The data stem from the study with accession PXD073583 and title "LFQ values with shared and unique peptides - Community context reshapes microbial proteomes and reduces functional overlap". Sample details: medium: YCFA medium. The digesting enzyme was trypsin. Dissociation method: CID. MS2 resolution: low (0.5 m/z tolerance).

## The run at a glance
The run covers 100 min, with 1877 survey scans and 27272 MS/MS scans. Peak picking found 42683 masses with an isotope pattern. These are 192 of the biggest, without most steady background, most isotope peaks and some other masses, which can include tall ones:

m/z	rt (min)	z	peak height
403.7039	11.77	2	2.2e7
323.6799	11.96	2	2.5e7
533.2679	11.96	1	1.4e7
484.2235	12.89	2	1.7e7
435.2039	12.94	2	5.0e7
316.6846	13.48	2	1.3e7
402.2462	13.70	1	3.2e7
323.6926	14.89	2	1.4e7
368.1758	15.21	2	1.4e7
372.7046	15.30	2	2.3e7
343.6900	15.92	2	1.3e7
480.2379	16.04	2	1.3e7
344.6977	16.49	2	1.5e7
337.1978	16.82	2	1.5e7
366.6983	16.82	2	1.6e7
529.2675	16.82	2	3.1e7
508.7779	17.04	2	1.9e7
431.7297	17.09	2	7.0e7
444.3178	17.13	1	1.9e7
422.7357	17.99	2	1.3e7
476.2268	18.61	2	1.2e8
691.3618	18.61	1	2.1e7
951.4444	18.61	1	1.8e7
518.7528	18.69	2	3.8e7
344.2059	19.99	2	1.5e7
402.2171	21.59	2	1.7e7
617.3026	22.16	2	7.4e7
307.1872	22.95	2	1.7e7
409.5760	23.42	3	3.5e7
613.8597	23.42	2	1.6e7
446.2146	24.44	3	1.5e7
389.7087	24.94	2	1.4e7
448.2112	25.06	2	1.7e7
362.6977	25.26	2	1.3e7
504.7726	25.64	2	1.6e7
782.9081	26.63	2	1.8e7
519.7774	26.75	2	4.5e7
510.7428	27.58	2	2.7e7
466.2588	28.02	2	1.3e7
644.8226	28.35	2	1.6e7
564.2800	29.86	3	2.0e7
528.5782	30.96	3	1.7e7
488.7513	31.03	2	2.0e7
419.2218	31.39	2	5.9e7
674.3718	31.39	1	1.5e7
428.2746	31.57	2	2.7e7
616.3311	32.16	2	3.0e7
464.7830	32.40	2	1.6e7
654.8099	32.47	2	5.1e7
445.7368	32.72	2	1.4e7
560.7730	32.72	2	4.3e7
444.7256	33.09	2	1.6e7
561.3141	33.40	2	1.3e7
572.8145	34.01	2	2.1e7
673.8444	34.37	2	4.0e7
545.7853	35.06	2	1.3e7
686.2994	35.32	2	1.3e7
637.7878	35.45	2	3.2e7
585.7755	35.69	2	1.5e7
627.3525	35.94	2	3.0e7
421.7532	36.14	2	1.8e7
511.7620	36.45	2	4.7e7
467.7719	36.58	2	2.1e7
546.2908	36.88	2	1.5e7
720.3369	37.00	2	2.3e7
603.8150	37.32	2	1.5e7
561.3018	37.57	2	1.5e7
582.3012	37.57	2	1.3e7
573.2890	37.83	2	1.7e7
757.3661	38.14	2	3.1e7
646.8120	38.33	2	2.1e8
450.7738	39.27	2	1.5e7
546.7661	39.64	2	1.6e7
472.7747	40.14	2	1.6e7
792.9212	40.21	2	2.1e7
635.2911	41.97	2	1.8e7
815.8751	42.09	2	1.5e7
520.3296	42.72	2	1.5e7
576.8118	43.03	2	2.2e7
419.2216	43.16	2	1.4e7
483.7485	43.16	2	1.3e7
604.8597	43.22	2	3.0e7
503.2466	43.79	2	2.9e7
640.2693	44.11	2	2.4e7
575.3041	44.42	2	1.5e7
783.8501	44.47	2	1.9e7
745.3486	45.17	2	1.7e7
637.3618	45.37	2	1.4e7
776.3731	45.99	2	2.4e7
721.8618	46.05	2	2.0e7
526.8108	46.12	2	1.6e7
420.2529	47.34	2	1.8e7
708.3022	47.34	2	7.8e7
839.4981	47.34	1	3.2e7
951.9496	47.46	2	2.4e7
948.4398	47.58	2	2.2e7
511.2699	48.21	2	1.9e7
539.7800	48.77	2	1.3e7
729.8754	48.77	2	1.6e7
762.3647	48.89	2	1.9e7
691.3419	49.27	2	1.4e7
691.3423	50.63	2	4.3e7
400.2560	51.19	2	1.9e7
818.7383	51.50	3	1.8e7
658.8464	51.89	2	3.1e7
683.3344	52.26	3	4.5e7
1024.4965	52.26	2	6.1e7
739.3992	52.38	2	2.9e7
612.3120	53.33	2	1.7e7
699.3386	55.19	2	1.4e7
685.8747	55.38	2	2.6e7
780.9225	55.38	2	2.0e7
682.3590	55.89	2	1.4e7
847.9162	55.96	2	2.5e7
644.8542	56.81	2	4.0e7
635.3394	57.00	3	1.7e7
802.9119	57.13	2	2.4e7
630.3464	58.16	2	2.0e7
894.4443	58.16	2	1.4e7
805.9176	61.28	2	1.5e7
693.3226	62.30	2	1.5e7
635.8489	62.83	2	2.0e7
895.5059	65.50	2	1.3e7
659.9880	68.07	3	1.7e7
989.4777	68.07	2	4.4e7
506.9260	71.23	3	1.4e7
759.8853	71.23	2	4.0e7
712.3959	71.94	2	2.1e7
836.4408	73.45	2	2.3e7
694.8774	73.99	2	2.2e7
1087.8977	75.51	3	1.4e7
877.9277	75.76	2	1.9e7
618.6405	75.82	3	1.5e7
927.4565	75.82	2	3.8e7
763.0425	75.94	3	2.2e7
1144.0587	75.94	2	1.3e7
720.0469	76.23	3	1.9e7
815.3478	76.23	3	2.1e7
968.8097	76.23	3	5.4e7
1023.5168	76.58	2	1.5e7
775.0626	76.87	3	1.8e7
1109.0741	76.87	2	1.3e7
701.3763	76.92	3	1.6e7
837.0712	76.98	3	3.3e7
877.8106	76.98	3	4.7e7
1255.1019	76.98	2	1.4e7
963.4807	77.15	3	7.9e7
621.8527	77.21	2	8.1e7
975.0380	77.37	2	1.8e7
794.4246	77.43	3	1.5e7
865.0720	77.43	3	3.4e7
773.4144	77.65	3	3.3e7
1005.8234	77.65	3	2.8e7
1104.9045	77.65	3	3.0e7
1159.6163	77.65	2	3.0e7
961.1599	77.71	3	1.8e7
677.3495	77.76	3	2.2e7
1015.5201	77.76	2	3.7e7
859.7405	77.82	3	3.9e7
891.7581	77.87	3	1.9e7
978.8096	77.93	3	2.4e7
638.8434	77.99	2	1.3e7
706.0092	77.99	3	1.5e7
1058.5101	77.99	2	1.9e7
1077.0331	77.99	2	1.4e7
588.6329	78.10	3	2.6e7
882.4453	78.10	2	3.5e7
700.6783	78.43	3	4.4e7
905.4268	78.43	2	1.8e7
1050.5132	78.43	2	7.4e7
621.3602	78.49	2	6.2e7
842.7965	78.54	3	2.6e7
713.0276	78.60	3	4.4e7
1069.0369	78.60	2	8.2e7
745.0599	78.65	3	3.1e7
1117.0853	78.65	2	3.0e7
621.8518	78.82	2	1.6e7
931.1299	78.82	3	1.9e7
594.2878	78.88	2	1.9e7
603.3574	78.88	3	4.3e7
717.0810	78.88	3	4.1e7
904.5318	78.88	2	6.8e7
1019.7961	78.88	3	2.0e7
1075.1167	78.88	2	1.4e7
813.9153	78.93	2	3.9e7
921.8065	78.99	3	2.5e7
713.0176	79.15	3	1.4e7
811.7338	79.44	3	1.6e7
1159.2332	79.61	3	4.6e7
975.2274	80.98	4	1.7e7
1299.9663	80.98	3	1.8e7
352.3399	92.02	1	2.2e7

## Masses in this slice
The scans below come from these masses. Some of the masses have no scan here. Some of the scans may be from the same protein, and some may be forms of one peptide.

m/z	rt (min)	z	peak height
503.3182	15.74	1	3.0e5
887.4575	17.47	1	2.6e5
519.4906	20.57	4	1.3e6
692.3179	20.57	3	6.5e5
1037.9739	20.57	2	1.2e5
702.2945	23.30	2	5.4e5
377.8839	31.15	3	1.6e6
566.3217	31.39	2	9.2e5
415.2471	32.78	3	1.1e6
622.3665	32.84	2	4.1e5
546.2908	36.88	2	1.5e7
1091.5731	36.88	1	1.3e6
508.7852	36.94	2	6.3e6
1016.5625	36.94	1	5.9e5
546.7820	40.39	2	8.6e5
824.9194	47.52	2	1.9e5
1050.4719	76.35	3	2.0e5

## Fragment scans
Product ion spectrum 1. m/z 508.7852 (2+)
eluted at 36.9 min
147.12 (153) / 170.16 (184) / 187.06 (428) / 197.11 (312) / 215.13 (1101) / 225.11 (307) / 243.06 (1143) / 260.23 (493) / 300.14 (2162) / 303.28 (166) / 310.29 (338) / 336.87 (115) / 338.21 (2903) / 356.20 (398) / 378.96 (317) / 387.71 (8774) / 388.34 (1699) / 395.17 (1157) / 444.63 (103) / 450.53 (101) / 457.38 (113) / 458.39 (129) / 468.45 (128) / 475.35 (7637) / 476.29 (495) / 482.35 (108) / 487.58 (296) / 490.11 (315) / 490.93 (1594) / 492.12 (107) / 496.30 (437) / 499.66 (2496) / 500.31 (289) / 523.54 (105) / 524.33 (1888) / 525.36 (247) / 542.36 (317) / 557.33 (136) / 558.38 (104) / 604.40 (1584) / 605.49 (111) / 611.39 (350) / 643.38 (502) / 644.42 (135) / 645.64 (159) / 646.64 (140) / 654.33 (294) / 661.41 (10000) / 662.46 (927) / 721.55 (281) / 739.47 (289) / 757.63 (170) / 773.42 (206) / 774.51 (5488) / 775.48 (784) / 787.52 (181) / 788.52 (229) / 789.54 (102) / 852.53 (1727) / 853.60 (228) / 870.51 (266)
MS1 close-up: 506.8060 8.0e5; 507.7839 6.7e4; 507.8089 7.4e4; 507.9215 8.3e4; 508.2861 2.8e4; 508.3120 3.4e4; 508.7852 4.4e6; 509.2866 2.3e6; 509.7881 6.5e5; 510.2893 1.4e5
First choice: EILGESQLK 99%
Fragment annotation:
| m/z | ion |
|---|---|
| 147.12 | y1 |
| 215.13 | a2 |
| 225.11 | b2-H2O |
| 243.06 | b2 |
| 260.23 | y2 |
| 338.21 | b3-H2O |
| 356.20 | b3 |
| 387.71 | y7^2 |
| 388.34 | y3 |
| 395.17 | b4-H2O |
| 475.35 | y4 |
| 476.29 | y4 iso1 |
| 499.66 | parent-H2O^2 |
| 524.33 | b5-H2O |
| 542.36 | b5 |
| 604.40 | y5 |
| 605.49 | y5 iso1 |
| 611.39 | b6-H2O |
| 643.38 | y6-H2O |
| 661.41 | y6 |
| 662.46 | y6 iso1 |
| 739.47 | b7-H2O |
| 774.51 | y7 |
| 775.48 | y7 iso1 |
| 852.53 | b8-H2O |

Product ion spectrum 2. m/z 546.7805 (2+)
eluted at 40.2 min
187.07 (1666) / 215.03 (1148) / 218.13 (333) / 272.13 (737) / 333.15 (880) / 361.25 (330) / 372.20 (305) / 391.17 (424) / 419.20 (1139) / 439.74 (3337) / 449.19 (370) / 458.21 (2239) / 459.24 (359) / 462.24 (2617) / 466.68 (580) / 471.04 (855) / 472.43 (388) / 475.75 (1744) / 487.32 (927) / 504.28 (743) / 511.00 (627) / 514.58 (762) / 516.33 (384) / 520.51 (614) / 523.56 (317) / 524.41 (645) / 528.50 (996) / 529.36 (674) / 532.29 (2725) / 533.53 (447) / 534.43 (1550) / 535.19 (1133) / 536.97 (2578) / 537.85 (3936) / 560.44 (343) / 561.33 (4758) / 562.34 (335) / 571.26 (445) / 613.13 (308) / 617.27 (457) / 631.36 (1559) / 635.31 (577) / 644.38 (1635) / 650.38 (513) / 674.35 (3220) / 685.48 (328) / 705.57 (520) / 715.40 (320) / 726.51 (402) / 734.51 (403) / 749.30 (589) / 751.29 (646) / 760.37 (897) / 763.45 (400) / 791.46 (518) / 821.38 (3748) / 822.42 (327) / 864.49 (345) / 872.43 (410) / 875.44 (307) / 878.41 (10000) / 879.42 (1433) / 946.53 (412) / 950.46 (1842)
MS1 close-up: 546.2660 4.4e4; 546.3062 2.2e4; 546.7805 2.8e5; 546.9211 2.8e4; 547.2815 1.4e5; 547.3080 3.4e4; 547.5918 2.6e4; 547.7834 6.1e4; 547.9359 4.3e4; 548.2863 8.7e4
First choice: AAEFIVEN[Deamidated]AK 99%
Fragment annotation:
| m/z | ion |
|---|---|
| 218.13 | y2 |
| 272.13 | b3 |
| 333.15 | y3 |
| 391.17 | a4 |
| 419.20 | b4 |
| 462.24 | y4 |
| 475.75 | y8^2 |
| 504.28 | a5 |
| 532.29 | b5 |
| 537.85 | parent-H2O^2 |
| 561.33 | y5 |
| 562.34 | y5 iso1 |
| 631.36 | b6 |
| 674.35 | y6 |
| 760.37 | b7 |
| 821.38 | y7 |
| 822.42 | y7 iso1 |
| 875.44 | b8 |
| 946.53 | b9 |
| 950.46 | y8 |

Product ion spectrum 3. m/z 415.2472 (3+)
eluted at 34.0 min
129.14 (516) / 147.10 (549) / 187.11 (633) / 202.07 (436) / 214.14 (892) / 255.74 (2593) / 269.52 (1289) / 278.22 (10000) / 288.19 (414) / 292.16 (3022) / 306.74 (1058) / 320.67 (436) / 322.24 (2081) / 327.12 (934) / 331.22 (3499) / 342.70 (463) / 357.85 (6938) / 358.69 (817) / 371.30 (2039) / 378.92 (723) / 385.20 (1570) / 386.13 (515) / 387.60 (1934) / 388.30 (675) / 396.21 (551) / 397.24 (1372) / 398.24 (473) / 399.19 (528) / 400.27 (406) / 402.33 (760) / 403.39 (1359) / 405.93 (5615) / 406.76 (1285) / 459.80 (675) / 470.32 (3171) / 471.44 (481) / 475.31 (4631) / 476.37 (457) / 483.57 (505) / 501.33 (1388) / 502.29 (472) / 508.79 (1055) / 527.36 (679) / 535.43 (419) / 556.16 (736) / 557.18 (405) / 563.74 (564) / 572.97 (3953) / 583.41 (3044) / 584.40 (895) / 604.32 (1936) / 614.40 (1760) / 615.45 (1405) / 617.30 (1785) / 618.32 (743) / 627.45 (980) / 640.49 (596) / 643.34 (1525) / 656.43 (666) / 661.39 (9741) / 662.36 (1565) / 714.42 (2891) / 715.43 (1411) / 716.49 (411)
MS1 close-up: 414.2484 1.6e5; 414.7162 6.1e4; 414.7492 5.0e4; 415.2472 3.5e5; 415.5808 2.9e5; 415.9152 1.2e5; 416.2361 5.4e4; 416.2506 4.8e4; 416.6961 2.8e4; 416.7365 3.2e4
Compared with scan 1, this peptide measures about 227.16 Da heavier. The peaks in common include that scan's y1, y3, y4, y5, y6 and y7^2. Moved by the same mass: that scan's b2 to 470.32 (b4 here), b3 to 583.41 (b5 here).
First choice: VKEILGESQLK 99%
Fragment annotation:
| m/z | ion |
|---|---|
| 129.14 | y1-H2O |
| 147.10 | y1 |
| 292.16 | b5^2 |
| 322.24 | y6-H2O^2 |
| 331.22 | y6^2 |
| 385.20 | b7^2 |
| 387.60 | y7^2 |
| 388.30 | y3 |
| 470.32 | b4 |
| 471.44 | b4 iso1 |
| 475.31 | y4 |
| 476.37 | y4 iso1 |
| 508.79 | y9^2 |
| 572.97 | y10^2 |
| 583.41 | b5 |
| 584.40 | b5 iso1 |
| 604.32 | y5 |
| 640.49 | b6 |
| 643.34 | y6-H2O |
| 661.39 | y6 |
| 662.36 | y6 iso1 |

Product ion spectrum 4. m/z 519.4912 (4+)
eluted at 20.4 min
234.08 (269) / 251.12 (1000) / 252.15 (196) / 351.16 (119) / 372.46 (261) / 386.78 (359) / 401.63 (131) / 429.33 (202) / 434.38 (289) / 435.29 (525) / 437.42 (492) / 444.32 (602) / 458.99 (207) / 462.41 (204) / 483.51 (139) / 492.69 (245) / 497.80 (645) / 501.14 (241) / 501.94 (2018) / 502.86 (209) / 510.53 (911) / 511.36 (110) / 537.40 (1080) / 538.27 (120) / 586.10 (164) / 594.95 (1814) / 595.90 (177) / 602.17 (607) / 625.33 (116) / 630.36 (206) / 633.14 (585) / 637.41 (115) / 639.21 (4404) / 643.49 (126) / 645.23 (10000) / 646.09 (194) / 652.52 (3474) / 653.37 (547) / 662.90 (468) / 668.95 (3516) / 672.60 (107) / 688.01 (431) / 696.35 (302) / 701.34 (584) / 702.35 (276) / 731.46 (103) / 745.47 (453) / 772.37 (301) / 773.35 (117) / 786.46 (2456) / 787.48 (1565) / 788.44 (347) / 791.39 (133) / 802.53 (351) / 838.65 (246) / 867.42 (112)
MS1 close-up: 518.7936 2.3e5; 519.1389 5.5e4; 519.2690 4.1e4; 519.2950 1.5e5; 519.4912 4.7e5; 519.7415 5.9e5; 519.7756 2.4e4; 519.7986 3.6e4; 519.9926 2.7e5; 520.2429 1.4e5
First choice: AAEKADDADDAEAATEEKPK 99%
Fragment annotation:
| m/z | ion |
|---|---|
| 251.12 | y4^2 |
| 386.78 | b8^2 |
| 444.32 | b9^2 |
| 501.94 | b10^2 or y9^2 |
| 537.40 | b11^2 or y10^2 |
| 594.95 | y11^2 |
| 630.36 | y5 |
| 639.21 | y18-H2O^3 |
| 645.23 | y18^3 |
| 652.52 | y12^2 |
| 668.95 | y19^3 |
| 688.01 | y13^2 |
| 701.34 | b7 |
| 702.35 | b7 iso1 |
| 745.47 | y14^2 |
| 772.37 | b8 |
| 773.35 | b8 iso1 |
| 802.53 | y7 |
| 838.65 | y16^2 |

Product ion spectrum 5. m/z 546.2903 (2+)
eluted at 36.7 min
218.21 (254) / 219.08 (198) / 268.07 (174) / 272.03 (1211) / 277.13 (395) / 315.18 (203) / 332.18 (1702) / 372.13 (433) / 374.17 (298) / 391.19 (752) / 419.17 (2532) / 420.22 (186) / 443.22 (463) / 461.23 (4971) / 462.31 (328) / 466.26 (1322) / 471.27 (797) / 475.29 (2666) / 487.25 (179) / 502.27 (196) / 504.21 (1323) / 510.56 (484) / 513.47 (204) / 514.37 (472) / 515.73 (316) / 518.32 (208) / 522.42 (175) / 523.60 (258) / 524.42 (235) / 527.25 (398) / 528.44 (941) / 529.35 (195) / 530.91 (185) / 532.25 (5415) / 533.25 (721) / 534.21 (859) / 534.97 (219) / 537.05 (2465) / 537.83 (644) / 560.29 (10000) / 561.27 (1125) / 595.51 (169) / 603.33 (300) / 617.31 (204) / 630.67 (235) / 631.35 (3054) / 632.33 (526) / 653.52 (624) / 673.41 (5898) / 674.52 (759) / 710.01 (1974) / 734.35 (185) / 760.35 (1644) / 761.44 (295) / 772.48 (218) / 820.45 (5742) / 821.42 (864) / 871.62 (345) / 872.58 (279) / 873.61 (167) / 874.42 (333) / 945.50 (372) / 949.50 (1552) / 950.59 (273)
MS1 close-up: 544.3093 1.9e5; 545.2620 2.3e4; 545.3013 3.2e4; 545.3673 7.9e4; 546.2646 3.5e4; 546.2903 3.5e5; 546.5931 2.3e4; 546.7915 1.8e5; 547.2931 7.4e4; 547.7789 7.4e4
Relative to scan 2, this peptide measures about 0.98 Da lighter. Shared peaks include that scan's b3, b4, b5, b6, b7, y2 and y8^2.
First choice: AAEFIVENAK 99%
Fragment annotation:
| m/z | ion |
|---|---|
| 218.21 | y2 |
| 272.03 | b3 |
| 315.18 | y3-NH3 |
| 332.18 | y3 |
| 391.19 | a4 |
| 419.17 | b4 |
| 420.22 | b4 iso1 |
| 443.22 | y4-H2O |
| 461.23 | y4 |
| 462.31 | y4 iso1 |
| 466.26 | y8-H2O^2 |
| 475.29 | y8^2 |
| 514.37 | b5-H2O |
| 532.25 | b5 |
| 533.25 | b5 iso1 |
| 537.05 | parent-H2O^2 |
| 560.29 | y5 |
| 561.27 | y5 iso1 |
| 603.33 | a6 |
| 631.35 | b6 |
| 632.33 | b6 iso1 |
| 673.41 | y6 |
| 674.52 | y6 iso1 |
| 760.35 | b7 |
| 761.44 | b7 iso1 |
| 820.45 | y7 |
| 821.42 | y7 iso1 |
| 874.42 | b8 |
| 945.50 | b9 |
| 949.50 | y8 |
| 950.59 | y8 iso1 |

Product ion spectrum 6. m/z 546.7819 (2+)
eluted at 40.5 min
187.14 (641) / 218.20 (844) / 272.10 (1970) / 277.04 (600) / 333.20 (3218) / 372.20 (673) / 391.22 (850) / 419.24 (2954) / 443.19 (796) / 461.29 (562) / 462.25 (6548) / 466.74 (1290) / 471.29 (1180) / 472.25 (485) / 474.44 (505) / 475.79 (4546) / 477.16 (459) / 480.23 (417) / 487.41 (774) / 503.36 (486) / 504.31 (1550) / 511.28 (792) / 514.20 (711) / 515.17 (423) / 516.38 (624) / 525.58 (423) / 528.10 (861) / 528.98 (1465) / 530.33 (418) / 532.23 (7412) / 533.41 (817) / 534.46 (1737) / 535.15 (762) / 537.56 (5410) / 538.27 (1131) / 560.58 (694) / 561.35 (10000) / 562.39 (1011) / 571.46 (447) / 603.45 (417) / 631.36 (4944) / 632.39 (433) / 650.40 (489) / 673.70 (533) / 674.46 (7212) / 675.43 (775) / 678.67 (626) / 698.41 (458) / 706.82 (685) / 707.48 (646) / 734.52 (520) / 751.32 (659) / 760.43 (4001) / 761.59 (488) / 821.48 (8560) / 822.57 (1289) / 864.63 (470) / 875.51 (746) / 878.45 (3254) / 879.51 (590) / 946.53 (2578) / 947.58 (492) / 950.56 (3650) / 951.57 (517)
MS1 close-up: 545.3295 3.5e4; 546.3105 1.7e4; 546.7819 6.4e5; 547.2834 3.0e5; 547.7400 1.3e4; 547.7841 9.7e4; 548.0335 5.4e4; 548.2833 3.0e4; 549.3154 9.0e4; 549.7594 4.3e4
Same precursor as scan 2 and at about the same time. The peaks in common include that scan's y2, y3, y4, y5, y6, y7, y8 and y8^2.
First choice: AAEFIVEN[Deamidated]AK 99%
Fragment annotation:
| m/z | ion |
|---|---|
| 218.20 | y2 |
| 272.10 | b3 |
| 333.20 | y3 |
| 391.22 | a4 |
| 419.24 | b4 |
| 462.25 | y4 |
| 466.74 | y8-H2O^2 |
| 475.79 | y8^2 |
| 504.31 | a5 |
| 511.28 | y9^2 |
| 532.23 | b5 |
| 533.41 | b5 iso1 |
| 537.56 | parent-H2O^2 |
| 561.35 | y5 |
| 562.39 | y5 iso1 |
| 631.36 | b6 |
| 632.39 | b6 iso1 |
| 674.46 | y6 |
| 675.43 | y6 iso1 |
| 760.43 | b7 |
| 761.59 | b7 iso1 |
| 821.48 | y7 |
| 822.57 | y7 iso1 |
| 875.51 | b8 |
| 946.53 | b9 |
| 947.58 | b9 iso1 |
| 950.56 | y8 |
| 951.57 | y8 iso1 |

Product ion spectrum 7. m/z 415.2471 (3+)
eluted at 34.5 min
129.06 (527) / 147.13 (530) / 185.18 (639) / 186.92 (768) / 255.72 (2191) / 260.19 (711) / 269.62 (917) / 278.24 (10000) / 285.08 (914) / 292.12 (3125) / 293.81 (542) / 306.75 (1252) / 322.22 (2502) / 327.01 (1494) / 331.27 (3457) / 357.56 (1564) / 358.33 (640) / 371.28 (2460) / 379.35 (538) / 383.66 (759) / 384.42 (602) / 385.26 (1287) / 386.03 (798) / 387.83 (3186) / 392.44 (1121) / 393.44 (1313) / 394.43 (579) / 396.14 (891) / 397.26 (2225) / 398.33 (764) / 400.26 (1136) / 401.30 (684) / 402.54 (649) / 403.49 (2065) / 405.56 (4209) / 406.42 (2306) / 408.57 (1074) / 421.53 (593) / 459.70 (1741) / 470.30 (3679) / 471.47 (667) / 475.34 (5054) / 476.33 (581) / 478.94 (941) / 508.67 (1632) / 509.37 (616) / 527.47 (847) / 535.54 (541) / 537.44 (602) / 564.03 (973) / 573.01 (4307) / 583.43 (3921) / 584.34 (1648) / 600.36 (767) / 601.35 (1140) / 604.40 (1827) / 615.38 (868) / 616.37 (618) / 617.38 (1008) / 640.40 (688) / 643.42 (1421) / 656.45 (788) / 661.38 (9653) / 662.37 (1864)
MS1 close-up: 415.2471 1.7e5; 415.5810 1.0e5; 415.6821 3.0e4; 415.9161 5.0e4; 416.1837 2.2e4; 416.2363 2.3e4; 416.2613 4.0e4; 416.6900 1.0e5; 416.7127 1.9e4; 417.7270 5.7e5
Same precursor as scan 3 and at about the same time. Shared peaks include that scan's b7^2, y1, y4, y5, y6, y6^2, y7^2 and y10^2.
First choice: VKEILGESQLK 99%
Fragment annotation:
| m/z | ion |
|---|---|
| 147.13 | y1 |
| 260.19 | y2 |
| 292.12 | b5^2 |
| 331.27 | y6^2 |
| 371.28 | y3-NH3 |
| 385.26 | b7^2 |
| 387.83 | y7^2 |
| 470.30 | b4 |
| 471.47 | b4 iso1 |
| 475.34 | y4 |
| 476.33 | y4 iso1 |
| 573.01 | y10^2 |
| 583.43 | b5 |
| 584.34 | b5 iso1 |
| 604.40 | y5 |
| 640.40 | b6 |
| 643.42 | y6-H2O |
| 661.38 | y6 |
| 662.37 | y6 iso1 |

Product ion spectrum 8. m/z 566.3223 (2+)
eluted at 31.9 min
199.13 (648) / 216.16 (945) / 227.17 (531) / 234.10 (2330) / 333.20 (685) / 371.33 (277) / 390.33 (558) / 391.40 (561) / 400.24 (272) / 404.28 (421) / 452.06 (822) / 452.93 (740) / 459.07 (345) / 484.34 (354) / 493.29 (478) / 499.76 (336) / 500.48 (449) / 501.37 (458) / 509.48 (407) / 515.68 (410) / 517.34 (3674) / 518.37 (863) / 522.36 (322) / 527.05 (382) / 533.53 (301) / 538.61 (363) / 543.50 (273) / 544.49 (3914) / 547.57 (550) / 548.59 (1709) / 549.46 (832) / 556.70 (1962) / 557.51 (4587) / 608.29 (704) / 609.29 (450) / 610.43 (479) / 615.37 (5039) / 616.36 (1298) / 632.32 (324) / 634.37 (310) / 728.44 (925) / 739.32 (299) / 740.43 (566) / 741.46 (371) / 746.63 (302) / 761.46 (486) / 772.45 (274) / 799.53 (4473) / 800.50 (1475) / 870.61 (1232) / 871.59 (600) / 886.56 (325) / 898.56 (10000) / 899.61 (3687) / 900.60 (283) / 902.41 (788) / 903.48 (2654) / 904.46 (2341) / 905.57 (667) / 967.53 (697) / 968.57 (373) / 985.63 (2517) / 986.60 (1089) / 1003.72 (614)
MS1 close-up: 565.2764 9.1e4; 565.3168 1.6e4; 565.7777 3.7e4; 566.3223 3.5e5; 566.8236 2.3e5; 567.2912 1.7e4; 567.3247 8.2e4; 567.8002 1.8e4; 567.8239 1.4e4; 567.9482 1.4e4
First choice: TLREDLAVSK 99%
Fragment annotation:
| m/z | ion |
|---|---|
| 216.16 | y2-H2O |
| 234.10 | y2 |
| 333.20 | y3 |
| 371.33 | b3 |
| 404.28 | y4 |
| 517.34 | y5 |
| 518.37 | y5 iso1 |
| 557.51 | parent-H2O^2 |
| 615.37 | b5 |
| 616.36 | b5 iso1 |
| 632.32 | y6 |
| 728.44 | b6 |
| 761.46 | y7 |
| 799.53 | b7 |
| 800.50 | b7 iso1 |
| 898.56 | b8 |
| 899.61 | b8 iso1 |
| 967.53 | b9-H2O |
| 985.63 | b9 |
| 986.60 | b9 iso1 |

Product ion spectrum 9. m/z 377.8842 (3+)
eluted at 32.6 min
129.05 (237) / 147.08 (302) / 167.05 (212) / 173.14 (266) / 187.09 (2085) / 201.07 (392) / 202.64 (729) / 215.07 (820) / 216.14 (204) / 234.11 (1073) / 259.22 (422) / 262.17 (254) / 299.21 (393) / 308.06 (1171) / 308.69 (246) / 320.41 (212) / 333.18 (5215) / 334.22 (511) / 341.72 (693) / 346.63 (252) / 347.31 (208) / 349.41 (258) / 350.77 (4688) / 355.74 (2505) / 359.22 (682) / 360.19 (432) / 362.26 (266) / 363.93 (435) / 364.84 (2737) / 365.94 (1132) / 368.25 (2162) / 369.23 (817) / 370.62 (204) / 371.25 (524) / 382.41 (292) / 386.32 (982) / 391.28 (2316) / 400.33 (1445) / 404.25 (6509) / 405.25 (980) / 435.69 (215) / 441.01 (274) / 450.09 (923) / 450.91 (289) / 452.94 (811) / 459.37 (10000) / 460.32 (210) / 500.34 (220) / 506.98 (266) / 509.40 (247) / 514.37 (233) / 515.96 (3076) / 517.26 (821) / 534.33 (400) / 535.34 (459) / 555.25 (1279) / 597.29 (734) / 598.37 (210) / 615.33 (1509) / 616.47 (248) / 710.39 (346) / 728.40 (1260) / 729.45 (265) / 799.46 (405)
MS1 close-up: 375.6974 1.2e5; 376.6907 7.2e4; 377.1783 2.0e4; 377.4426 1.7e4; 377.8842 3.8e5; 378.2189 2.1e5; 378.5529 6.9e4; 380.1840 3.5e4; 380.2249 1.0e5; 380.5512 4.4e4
Same neutral mass as scan 8, in a different charge state. The peaks in common include that scan's b3, b5, b6, b7, y2, y3, y4 and y5.
First choice: TLREDLAVSK 99%
Fragment annotation:
| m/z | ion |
|---|---|
| 129.05 | y1-H2O |
| 147.08 | y1 |
| 187.09 | a2 |
| 215.07 | b2 |
| 234.11 | y2 |
| 259.22 | y5^2 |
| 333.18 | y3 |
| 355.74 | b6-H2O^2 |
| 364.84 | b6^2 |
| 371.25 | b3 |
| 391.28 | b7-H2O^2 |
| 400.33 | b7^2 |
| 404.25 | y4 |
| 405.25 | y4 iso1 |
| 450.09 | b8^2 or y8-H2O^2 |
| 459.37 | y8^2 |
| 500.34 | b4 |
| 515.96 | y9^2 |
| 517.26 | y5 |
| 597.29 | b5-H2O |
| 598.37 | b5-H2O iso1 |
| 615.33 | b5 |
| 616.47 | b5 iso1 |
| 710.39 | b6-H2O |
| 728.40 | b6 |
| 729.45 | b6 iso1 |
| 799.46 | b7 |

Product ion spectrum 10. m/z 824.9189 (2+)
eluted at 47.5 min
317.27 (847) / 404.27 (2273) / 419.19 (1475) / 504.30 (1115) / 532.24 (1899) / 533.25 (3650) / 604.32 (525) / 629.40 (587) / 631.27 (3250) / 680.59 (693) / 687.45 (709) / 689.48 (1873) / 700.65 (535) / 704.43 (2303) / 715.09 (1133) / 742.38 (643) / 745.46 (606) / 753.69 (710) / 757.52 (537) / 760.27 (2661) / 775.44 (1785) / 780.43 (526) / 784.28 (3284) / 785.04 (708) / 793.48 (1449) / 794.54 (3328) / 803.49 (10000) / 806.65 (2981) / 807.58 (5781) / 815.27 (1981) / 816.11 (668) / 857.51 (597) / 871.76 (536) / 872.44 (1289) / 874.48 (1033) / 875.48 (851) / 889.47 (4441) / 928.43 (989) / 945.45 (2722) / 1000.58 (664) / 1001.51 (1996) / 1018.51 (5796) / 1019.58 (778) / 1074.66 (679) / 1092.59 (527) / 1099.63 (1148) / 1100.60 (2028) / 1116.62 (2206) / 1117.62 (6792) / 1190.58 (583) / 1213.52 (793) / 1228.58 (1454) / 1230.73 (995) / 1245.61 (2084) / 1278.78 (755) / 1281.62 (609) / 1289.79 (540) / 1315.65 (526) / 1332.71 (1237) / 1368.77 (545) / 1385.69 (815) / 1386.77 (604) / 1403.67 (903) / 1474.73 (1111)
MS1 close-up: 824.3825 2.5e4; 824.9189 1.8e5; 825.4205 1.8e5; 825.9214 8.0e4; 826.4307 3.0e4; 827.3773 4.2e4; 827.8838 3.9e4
Compared with scan 5, the neutral mass is about 557.26 Da heavier. Shared peaks include that scan's b4, b5, b6, b7, b8 and b9. Moved by the same mass: that scan's y2 to 775.44 (y7 here), y3 to 889.47 (y8 here), y4 to 1018.51 (y9 here), y5 to 1117.62 (y10 here), y6 to 1230.73 (y11 here).
First choice: AAEFIVENAK[Carbamyl]ESAAR 90%
Fragment annotation:
| m/z | ion |
|---|---|
| 317.27 | y3 |
| 404.27 | y4 |
| 419.19 | b4 |
| 504.30 | a5 |
| 532.24 | b5 |
| 533.25 | y5 |
| 631.27 | b6 |
| 687.45 | y6-NH3 |
| 689.48 | y12^2 |
| 704.43 | y6 |
| 742.38 | b7-H2O |
| 757.52 | y7-H2O |
| 760.27 | b7 |
| 775.44 | y7 |
| 780.43 | y14-H2O^2 |
| 857.51 | b8-NH3 |
| 872.44 | y8-NH3 |
| 874.48 | b8 |
| 889.47 | y8 |
| 928.43 | b9-NH3 |
| 945.45 | b9 |
| 1000.58 | y9-H2O |
| 1001.51 | y9-NH3 |
| 1018.51 | y9 |
| 1019.58 | y9 iso1 |
| 1099.63 | b10-NH3 or y10-H2O |
| 1100.60 | y10-NH3 |
| 1116.62 | b10 |
| 1117.62 | y10 |
| 1228.58 | b11-NH3 |
| 1230.73 | y11 |
| 1245.61 | b11 |
| 1315.65 | b12-NH3 |
| 1332.71 | b12 |
| 1385.69 | b13-H2O |
| 1403.67 | b13 |
| 1474.73 | b14 |

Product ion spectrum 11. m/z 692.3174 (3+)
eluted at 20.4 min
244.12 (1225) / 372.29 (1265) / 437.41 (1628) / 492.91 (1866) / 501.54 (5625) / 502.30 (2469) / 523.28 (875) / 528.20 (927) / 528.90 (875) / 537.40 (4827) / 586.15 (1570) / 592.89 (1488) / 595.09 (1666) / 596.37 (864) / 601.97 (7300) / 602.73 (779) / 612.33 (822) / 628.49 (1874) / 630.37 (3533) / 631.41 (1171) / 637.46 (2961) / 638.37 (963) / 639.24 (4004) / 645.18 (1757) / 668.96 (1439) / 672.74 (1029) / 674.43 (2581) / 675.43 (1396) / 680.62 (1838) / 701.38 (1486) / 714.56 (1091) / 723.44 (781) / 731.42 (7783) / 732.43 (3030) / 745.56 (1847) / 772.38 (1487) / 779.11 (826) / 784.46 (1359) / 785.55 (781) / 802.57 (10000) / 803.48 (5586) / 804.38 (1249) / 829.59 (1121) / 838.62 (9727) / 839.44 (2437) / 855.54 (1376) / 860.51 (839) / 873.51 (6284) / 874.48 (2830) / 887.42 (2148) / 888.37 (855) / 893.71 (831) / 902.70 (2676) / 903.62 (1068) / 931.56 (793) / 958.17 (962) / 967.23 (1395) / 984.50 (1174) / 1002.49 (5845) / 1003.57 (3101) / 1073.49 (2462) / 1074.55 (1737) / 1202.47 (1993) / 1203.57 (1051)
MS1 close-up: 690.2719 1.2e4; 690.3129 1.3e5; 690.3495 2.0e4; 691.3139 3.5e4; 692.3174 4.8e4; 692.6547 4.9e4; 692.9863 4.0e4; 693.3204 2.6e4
The same neutral mass as scan 4, in a different charge state and at about the same time. Shared peaks include scan 4's b7, b8, y5, y7, y11^2, y14^2, y16^2 and y19^3.
First choice: AAEKADDADDAEAATEEKPK 99%
Fragment annotation:
| m/z | ion |
|---|---|
| 244.12 | y2 or a3 |
| 372.29 | y3 |
| 437.41 | y8^2 |
| 501.54 | b10^2 or y4 |
| 537.40 | b11^2 or y10^2 |
| 592.89 | b12-H2O^2 |
| 595.09 | y11^2 |
| 601.97 | b12^2 |
| 612.33 | y5-H2O |
| 628.49 | b13-H2O^2 |
| 630.37 | y5 |
| 631.41 | y5 iso1 |
| 637.46 | b13^2 |
| 668.96 | y19^3 |
| 672.74 | b14^2 |
| 701.38 | b7 |
| 723.44 | b15^2 |
| 731.42 | y6 |
| 732.43 | y6 iso1 |
| 745.56 | y14^2 |
| 772.38 | b8 |
| 784.46 | y7-H2O |
| 785.55 | y7-H2O iso1 |
| 802.57 | y7 |
| 803.48 | y7 iso1 |
| 829.59 | y16-H2O^2 |
| 838.62 | y16^2 |
| 855.54 | y8-H2O |
| 873.51 | y8 |
| 874.48 | y8 iso1 |
| 887.42 | b9 |
| 888.37 | b9 iso1 |
| 902.70 | y17^2 |
| 967.23 | y18^2 |
| 984.50 | y9-H2O or b10-H2O |
| 1073.49 | b11 or y10 |
| 1202.47 | b12 |
| 1203.57 | b12 iso1 |

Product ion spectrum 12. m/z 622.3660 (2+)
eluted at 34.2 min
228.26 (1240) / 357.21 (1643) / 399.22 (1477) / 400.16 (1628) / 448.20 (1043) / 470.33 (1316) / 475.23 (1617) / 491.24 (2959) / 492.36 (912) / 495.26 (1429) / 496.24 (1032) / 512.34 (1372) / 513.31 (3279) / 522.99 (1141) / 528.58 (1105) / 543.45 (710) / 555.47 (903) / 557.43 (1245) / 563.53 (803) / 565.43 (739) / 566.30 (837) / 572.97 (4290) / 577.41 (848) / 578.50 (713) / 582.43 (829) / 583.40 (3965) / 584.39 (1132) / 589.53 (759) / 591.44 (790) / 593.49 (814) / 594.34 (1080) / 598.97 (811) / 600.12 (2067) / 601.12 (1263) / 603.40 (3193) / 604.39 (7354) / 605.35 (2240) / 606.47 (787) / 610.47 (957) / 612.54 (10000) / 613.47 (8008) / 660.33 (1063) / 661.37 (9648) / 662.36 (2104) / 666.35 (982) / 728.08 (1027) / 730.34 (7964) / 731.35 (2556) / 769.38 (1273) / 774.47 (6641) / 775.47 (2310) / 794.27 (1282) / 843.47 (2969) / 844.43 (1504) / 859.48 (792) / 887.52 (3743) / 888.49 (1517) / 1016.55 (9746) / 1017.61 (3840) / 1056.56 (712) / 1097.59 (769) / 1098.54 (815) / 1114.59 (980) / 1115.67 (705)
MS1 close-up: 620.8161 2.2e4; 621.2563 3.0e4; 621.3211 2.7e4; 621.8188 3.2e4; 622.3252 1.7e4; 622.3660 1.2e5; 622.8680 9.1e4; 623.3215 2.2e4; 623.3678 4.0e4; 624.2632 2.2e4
The same neutral mass as scan 7, at another charge and at about the same time. The peaks in common include that scan's b4, b5, y4, y5, y6 and y10^2.
First choice: VKEILGESQLK 99%
Fragment annotation:
| m/z | ion |
|---|---|
| 228.26 | b2 |
| 357.21 | b3 |
| 470.33 | b4 |
| 475.23 | y4 |
| 565.43 | b5-H2O |
| 566.30 | b5-NH3 |
| 572.97 | y10^2 |
| 583.40 | b5 |
| 584.39 | b5 iso1 |
| 604.39 | y5 |
| 605.35 | y5 iso1 |
| 661.37 | y6 |
| 662.36 | y6 iso1 |
| 769.38 | b7 |
| 774.47 | y7 |
| 775.47 | y7 iso1 |
| 887.52 | y8 |
| 888.49 | y8 iso1 |
| 1016.55 | y9 |
| 1017.61 | y9 iso1 |
| 1097.59 | b10 |

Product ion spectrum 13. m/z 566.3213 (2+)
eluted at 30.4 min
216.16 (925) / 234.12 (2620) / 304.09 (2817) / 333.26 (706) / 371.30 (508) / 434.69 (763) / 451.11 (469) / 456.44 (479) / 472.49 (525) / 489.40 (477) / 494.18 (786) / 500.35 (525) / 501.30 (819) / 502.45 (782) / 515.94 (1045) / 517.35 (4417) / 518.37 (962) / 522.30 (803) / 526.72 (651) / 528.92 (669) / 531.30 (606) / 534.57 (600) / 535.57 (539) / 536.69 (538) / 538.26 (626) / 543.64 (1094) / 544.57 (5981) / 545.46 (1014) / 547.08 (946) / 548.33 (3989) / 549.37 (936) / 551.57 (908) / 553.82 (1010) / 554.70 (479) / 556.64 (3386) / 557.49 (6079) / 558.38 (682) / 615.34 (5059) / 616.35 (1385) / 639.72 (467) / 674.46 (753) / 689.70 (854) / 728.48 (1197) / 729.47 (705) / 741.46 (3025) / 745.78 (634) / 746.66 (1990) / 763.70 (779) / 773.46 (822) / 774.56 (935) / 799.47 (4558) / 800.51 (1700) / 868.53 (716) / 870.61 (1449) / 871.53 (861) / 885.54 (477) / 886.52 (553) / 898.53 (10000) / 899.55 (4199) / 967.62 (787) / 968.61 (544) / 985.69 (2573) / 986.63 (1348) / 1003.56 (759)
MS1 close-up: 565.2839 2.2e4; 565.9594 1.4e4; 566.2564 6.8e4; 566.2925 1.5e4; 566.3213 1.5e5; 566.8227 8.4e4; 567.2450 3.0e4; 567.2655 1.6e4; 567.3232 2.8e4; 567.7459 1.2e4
The same precursor as scan 8, but 2 min earlier. Shared peaks include that scan's b5, b6, b7, b8, b9, y2, y3 and y5.
First choice: TLREDLAVSK 99%
Fragment annotation:
| m/z | ion |
|---|---|
| 216.16 | y2-H2O |
| 234.12 | y2 |
| 333.26 | y3 |
| 371.30 | b3 |
| 515.94 | y9^2 |
| 517.35 | y5 |
| 518.37 | y5 iso1 |
| 557.49 | parent-H2O^2 |
| 615.34 | b5 |
| 616.35 | b5 iso1 |
| 728.48 | b6 |
| 729.47 | b6 iso1 |
| 799.47 | b7 |
| 800.51 | b7 iso1 |
| 898.53 | b8 |
| 899.55 | b8 iso1 |
| 967.62 | b9-H2O |
| 985.69 | b9 |
| 986.63 | b9 iso1 |

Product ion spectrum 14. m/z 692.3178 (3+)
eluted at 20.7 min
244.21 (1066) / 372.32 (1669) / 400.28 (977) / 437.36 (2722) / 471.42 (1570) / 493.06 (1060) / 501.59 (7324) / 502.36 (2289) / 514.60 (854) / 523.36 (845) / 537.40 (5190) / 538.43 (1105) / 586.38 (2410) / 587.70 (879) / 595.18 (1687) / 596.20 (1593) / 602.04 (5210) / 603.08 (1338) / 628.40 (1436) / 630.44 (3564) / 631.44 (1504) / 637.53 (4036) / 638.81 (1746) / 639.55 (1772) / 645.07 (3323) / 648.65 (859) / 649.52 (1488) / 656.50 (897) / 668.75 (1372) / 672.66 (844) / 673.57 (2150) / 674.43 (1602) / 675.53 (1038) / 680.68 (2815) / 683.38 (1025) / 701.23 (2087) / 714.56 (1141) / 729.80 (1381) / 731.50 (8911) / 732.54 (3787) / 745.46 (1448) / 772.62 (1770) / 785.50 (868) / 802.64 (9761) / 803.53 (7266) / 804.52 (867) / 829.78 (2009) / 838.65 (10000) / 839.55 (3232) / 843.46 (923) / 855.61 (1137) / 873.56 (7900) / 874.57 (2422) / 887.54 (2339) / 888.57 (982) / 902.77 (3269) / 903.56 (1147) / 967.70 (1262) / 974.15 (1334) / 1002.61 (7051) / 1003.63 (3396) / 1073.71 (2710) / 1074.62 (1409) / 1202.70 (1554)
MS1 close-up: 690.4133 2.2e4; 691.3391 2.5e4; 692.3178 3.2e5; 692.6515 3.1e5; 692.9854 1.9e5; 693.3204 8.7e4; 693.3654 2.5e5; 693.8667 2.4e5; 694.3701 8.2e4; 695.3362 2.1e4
The same precursor as scan 11 and at about the same time. Recurring here: that scan's y6, y7, y8, y8^2, y11^2, y14^2, y16^2 and y17^2.
First choice: AAEKADDADDAEAATEEKPK 99%
Fragment annotation:
| m/z | ion |
|---|---|
| 244.21 | y2 or a3 |
| 372.32 | y3 or a4 |
| 400.28 | b4 |
| 437.36 | y8^2 |
| 471.42 | b5 |
| 501.59 | y4 or b10^2 |
| 537.40 | y10^2 or b11^2 |
| 586.38 | b6 |
| 595.18 | y11^2 |
| 602.04 | b12^2 |
| 628.40 | b13-H2O^2 |
| 630.44 | y5 |
| 631.44 | y5 iso1 |
| 637.53 | b13^2 |
| 645.07 | y18^3 |
| 683.38 | b7-H2O |
| 714.56 | b15-H2O^2 or y6-NH3 |
| 731.50 | y6 |
| 732.54 | y6 iso1 |
| 745.46 | y14^2 |
| 772.62 | b8 |
| 785.50 | y7-NH3 |
| 802.64 | y7 |
| 838.65 | y16^2 |
| 843.46 | b17-H2O^2 |
| 855.61 | y8-H2O |
| 873.56 | y8 |
| 874.57 | y8 iso1 |
| 887.54 | b9 |
| 888.57 | b9 iso1 |
| 902.77 | y17^2 |
| 1073.71 | y10 |
| 1074.62 | y10 iso1 |
| 1202.70 | b12 |

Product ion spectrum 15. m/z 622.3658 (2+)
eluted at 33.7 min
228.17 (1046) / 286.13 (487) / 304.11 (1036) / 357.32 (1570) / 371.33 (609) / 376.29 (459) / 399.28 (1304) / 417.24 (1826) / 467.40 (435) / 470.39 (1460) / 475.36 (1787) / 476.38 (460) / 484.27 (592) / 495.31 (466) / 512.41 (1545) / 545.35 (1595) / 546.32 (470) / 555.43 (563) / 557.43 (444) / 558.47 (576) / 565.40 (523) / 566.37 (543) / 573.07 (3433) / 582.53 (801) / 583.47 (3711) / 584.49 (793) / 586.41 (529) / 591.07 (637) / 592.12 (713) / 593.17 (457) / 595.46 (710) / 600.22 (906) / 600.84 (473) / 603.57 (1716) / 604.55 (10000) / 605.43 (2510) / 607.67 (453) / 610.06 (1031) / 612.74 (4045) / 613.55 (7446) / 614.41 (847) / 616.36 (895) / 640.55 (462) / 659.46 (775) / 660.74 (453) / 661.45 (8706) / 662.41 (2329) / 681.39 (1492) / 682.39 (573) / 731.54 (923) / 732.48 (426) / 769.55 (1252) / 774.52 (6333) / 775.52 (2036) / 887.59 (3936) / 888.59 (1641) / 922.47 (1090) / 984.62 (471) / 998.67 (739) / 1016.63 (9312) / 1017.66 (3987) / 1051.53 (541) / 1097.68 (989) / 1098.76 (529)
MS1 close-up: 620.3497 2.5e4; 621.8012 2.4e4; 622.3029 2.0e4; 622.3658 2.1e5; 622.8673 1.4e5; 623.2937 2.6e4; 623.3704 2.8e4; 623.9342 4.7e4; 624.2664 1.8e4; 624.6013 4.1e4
Same precursor as scan 12. Recurring here: scan 12's b10, y4, y5, y6, y7, y8, y9 and y10^2.
First choice: VKEILGESQLK 99%
Fragment annotation:
| m/z | ion |
|---|---|
| 228.17 | b2 |
| 357.32 | b3 |
| 371.33 | y3-NH3 |
| 470.39 | b4 |
| 475.36 | y4 |
| 476.38 | y4 iso1 |
| 555.43 | a5 |
| 565.40 | b5-H2O |
| 566.37 | b5-NH3 |
| 573.07 | y10^2 |
| 583.47 | b5 |
| 584.49 | b5 iso1 |
| 586.41 | y5-H2O |
| 604.55 | y5 |
| 605.43 | y5 iso1 |
| 613.55 | parent-H2O^2 |
| 640.55 | b6 |
| 661.45 | y6 |
| 662.41 | y6 iso1 |
| 769.55 | b7 |
| 774.52 | y7 |
| 775.52 | y7 iso1 |
| 887.59 | y8 |
| 888.59 | y8 iso1 |
| 984.62 | b9 |
| 998.67 | y9-H2O |
| 1016.63 | y9 |
| 1017.66 | y9 iso1 |
| 1097.68 | b10 |
| 1098.76 | b10 iso1 |

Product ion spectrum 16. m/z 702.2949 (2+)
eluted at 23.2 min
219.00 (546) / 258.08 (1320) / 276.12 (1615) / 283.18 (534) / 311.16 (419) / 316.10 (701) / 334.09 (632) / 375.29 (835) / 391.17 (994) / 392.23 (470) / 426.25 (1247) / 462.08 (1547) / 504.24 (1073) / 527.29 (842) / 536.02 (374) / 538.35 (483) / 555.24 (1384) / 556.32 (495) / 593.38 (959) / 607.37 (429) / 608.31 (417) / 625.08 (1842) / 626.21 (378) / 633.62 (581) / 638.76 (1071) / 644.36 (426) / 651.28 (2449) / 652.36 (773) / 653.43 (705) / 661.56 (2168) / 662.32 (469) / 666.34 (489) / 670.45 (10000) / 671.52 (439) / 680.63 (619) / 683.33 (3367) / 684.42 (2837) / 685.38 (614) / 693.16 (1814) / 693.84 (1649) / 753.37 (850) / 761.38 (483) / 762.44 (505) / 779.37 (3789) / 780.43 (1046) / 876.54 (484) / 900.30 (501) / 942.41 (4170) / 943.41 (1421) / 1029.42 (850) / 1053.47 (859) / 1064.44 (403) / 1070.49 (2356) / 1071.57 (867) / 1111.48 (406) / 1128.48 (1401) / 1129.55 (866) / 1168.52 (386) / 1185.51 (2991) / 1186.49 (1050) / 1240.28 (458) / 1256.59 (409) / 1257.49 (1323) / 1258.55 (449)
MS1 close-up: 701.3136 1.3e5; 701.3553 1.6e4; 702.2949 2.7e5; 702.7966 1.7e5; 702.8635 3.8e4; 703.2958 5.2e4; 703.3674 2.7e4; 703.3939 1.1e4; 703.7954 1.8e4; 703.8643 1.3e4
First choice: M[Oxidation]ADQYQM[Oxidation]EVEK 99%
Fragment annotation:
| m/z | ion |
|---|---|
| 219.00 | b2 |
| 258.08 | y2-H2O |
| 276.12 | y2 |
| 316.10 | b3-H2O |
| 334.09 | b3 |
| 375.29 | y3 |
| 462.08 | b4 |
| 504.24 | y4 |
| 593.38 | y9^2 |
| 625.08 | b5 |
| 626.21 | b5 iso1 |
| 651.28 | y5 |
| 652.36 | y5 iso1 |
| 693.16 | parent-H2O^2 |
| 753.37 | b6 |
| 761.38 | y6-H2O |
| 779.37 | y6 |
| 780.43 | y6 iso1 |
| 900.30 | b7 |
| 942.41 | y7 |
| 943.41 | y7 iso1 |
| 1029.42 | b8 |
| 1053.47 | y8-NH3 |
| 1070.49 | y8 |
| 1071.57 | y8 iso1 |
| 1111.48 | b9-NH3 |
| 1128.48 | b9 |
| 1129.55 | b9 iso1 |
| 1168.52 | y9-NH3 |
| 1185.51 | y9 |
| 1186.49 | y9 iso1 |
| 1256.59 | y10 |
| 1257.49 | b10 |
| 1258.55 | b10 iso1 |

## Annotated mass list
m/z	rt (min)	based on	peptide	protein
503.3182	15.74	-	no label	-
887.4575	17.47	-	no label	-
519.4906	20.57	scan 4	AAEKADDADDAEAATEEKPK	tig
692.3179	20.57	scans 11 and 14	AAEKADDADDAEAATEEKPK	tig
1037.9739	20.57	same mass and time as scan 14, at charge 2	AAEKADDADDAEAATEEKPK	tig
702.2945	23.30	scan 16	M[Oxidation]ADQYQM[Oxidation]EVEK	tig
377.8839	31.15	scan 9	TLREDLAVSK	tig
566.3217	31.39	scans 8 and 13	TLREDLAVSK	tig
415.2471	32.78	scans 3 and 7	VKEILGESQLK	tig
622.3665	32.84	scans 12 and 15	VKEILGESQLK	tig
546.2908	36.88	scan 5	AAEFIVENAK	tig
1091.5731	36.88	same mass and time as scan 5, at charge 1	AAEFIVENAK	tig
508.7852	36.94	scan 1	EILGESQLK	tig
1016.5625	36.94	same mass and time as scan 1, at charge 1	EILGESQLK	tig
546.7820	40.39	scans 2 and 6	AAEFIVEN[Deamidated]AK	tig
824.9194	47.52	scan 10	AAEFIVENAK[Carbamyl]ESAAR	tig
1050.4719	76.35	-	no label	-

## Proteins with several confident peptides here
- Scans 1, 2, 3, 4, 5, 6, 7, 8, 9, 10, 11, 12, 13, 14, 15 and 16: 7 peptides of Trigger factor (tig, A0A1M6FL79, Butyrivibrio fibrisolvens). These scans cover residues 385-431 and 437-456 of its 488 residues.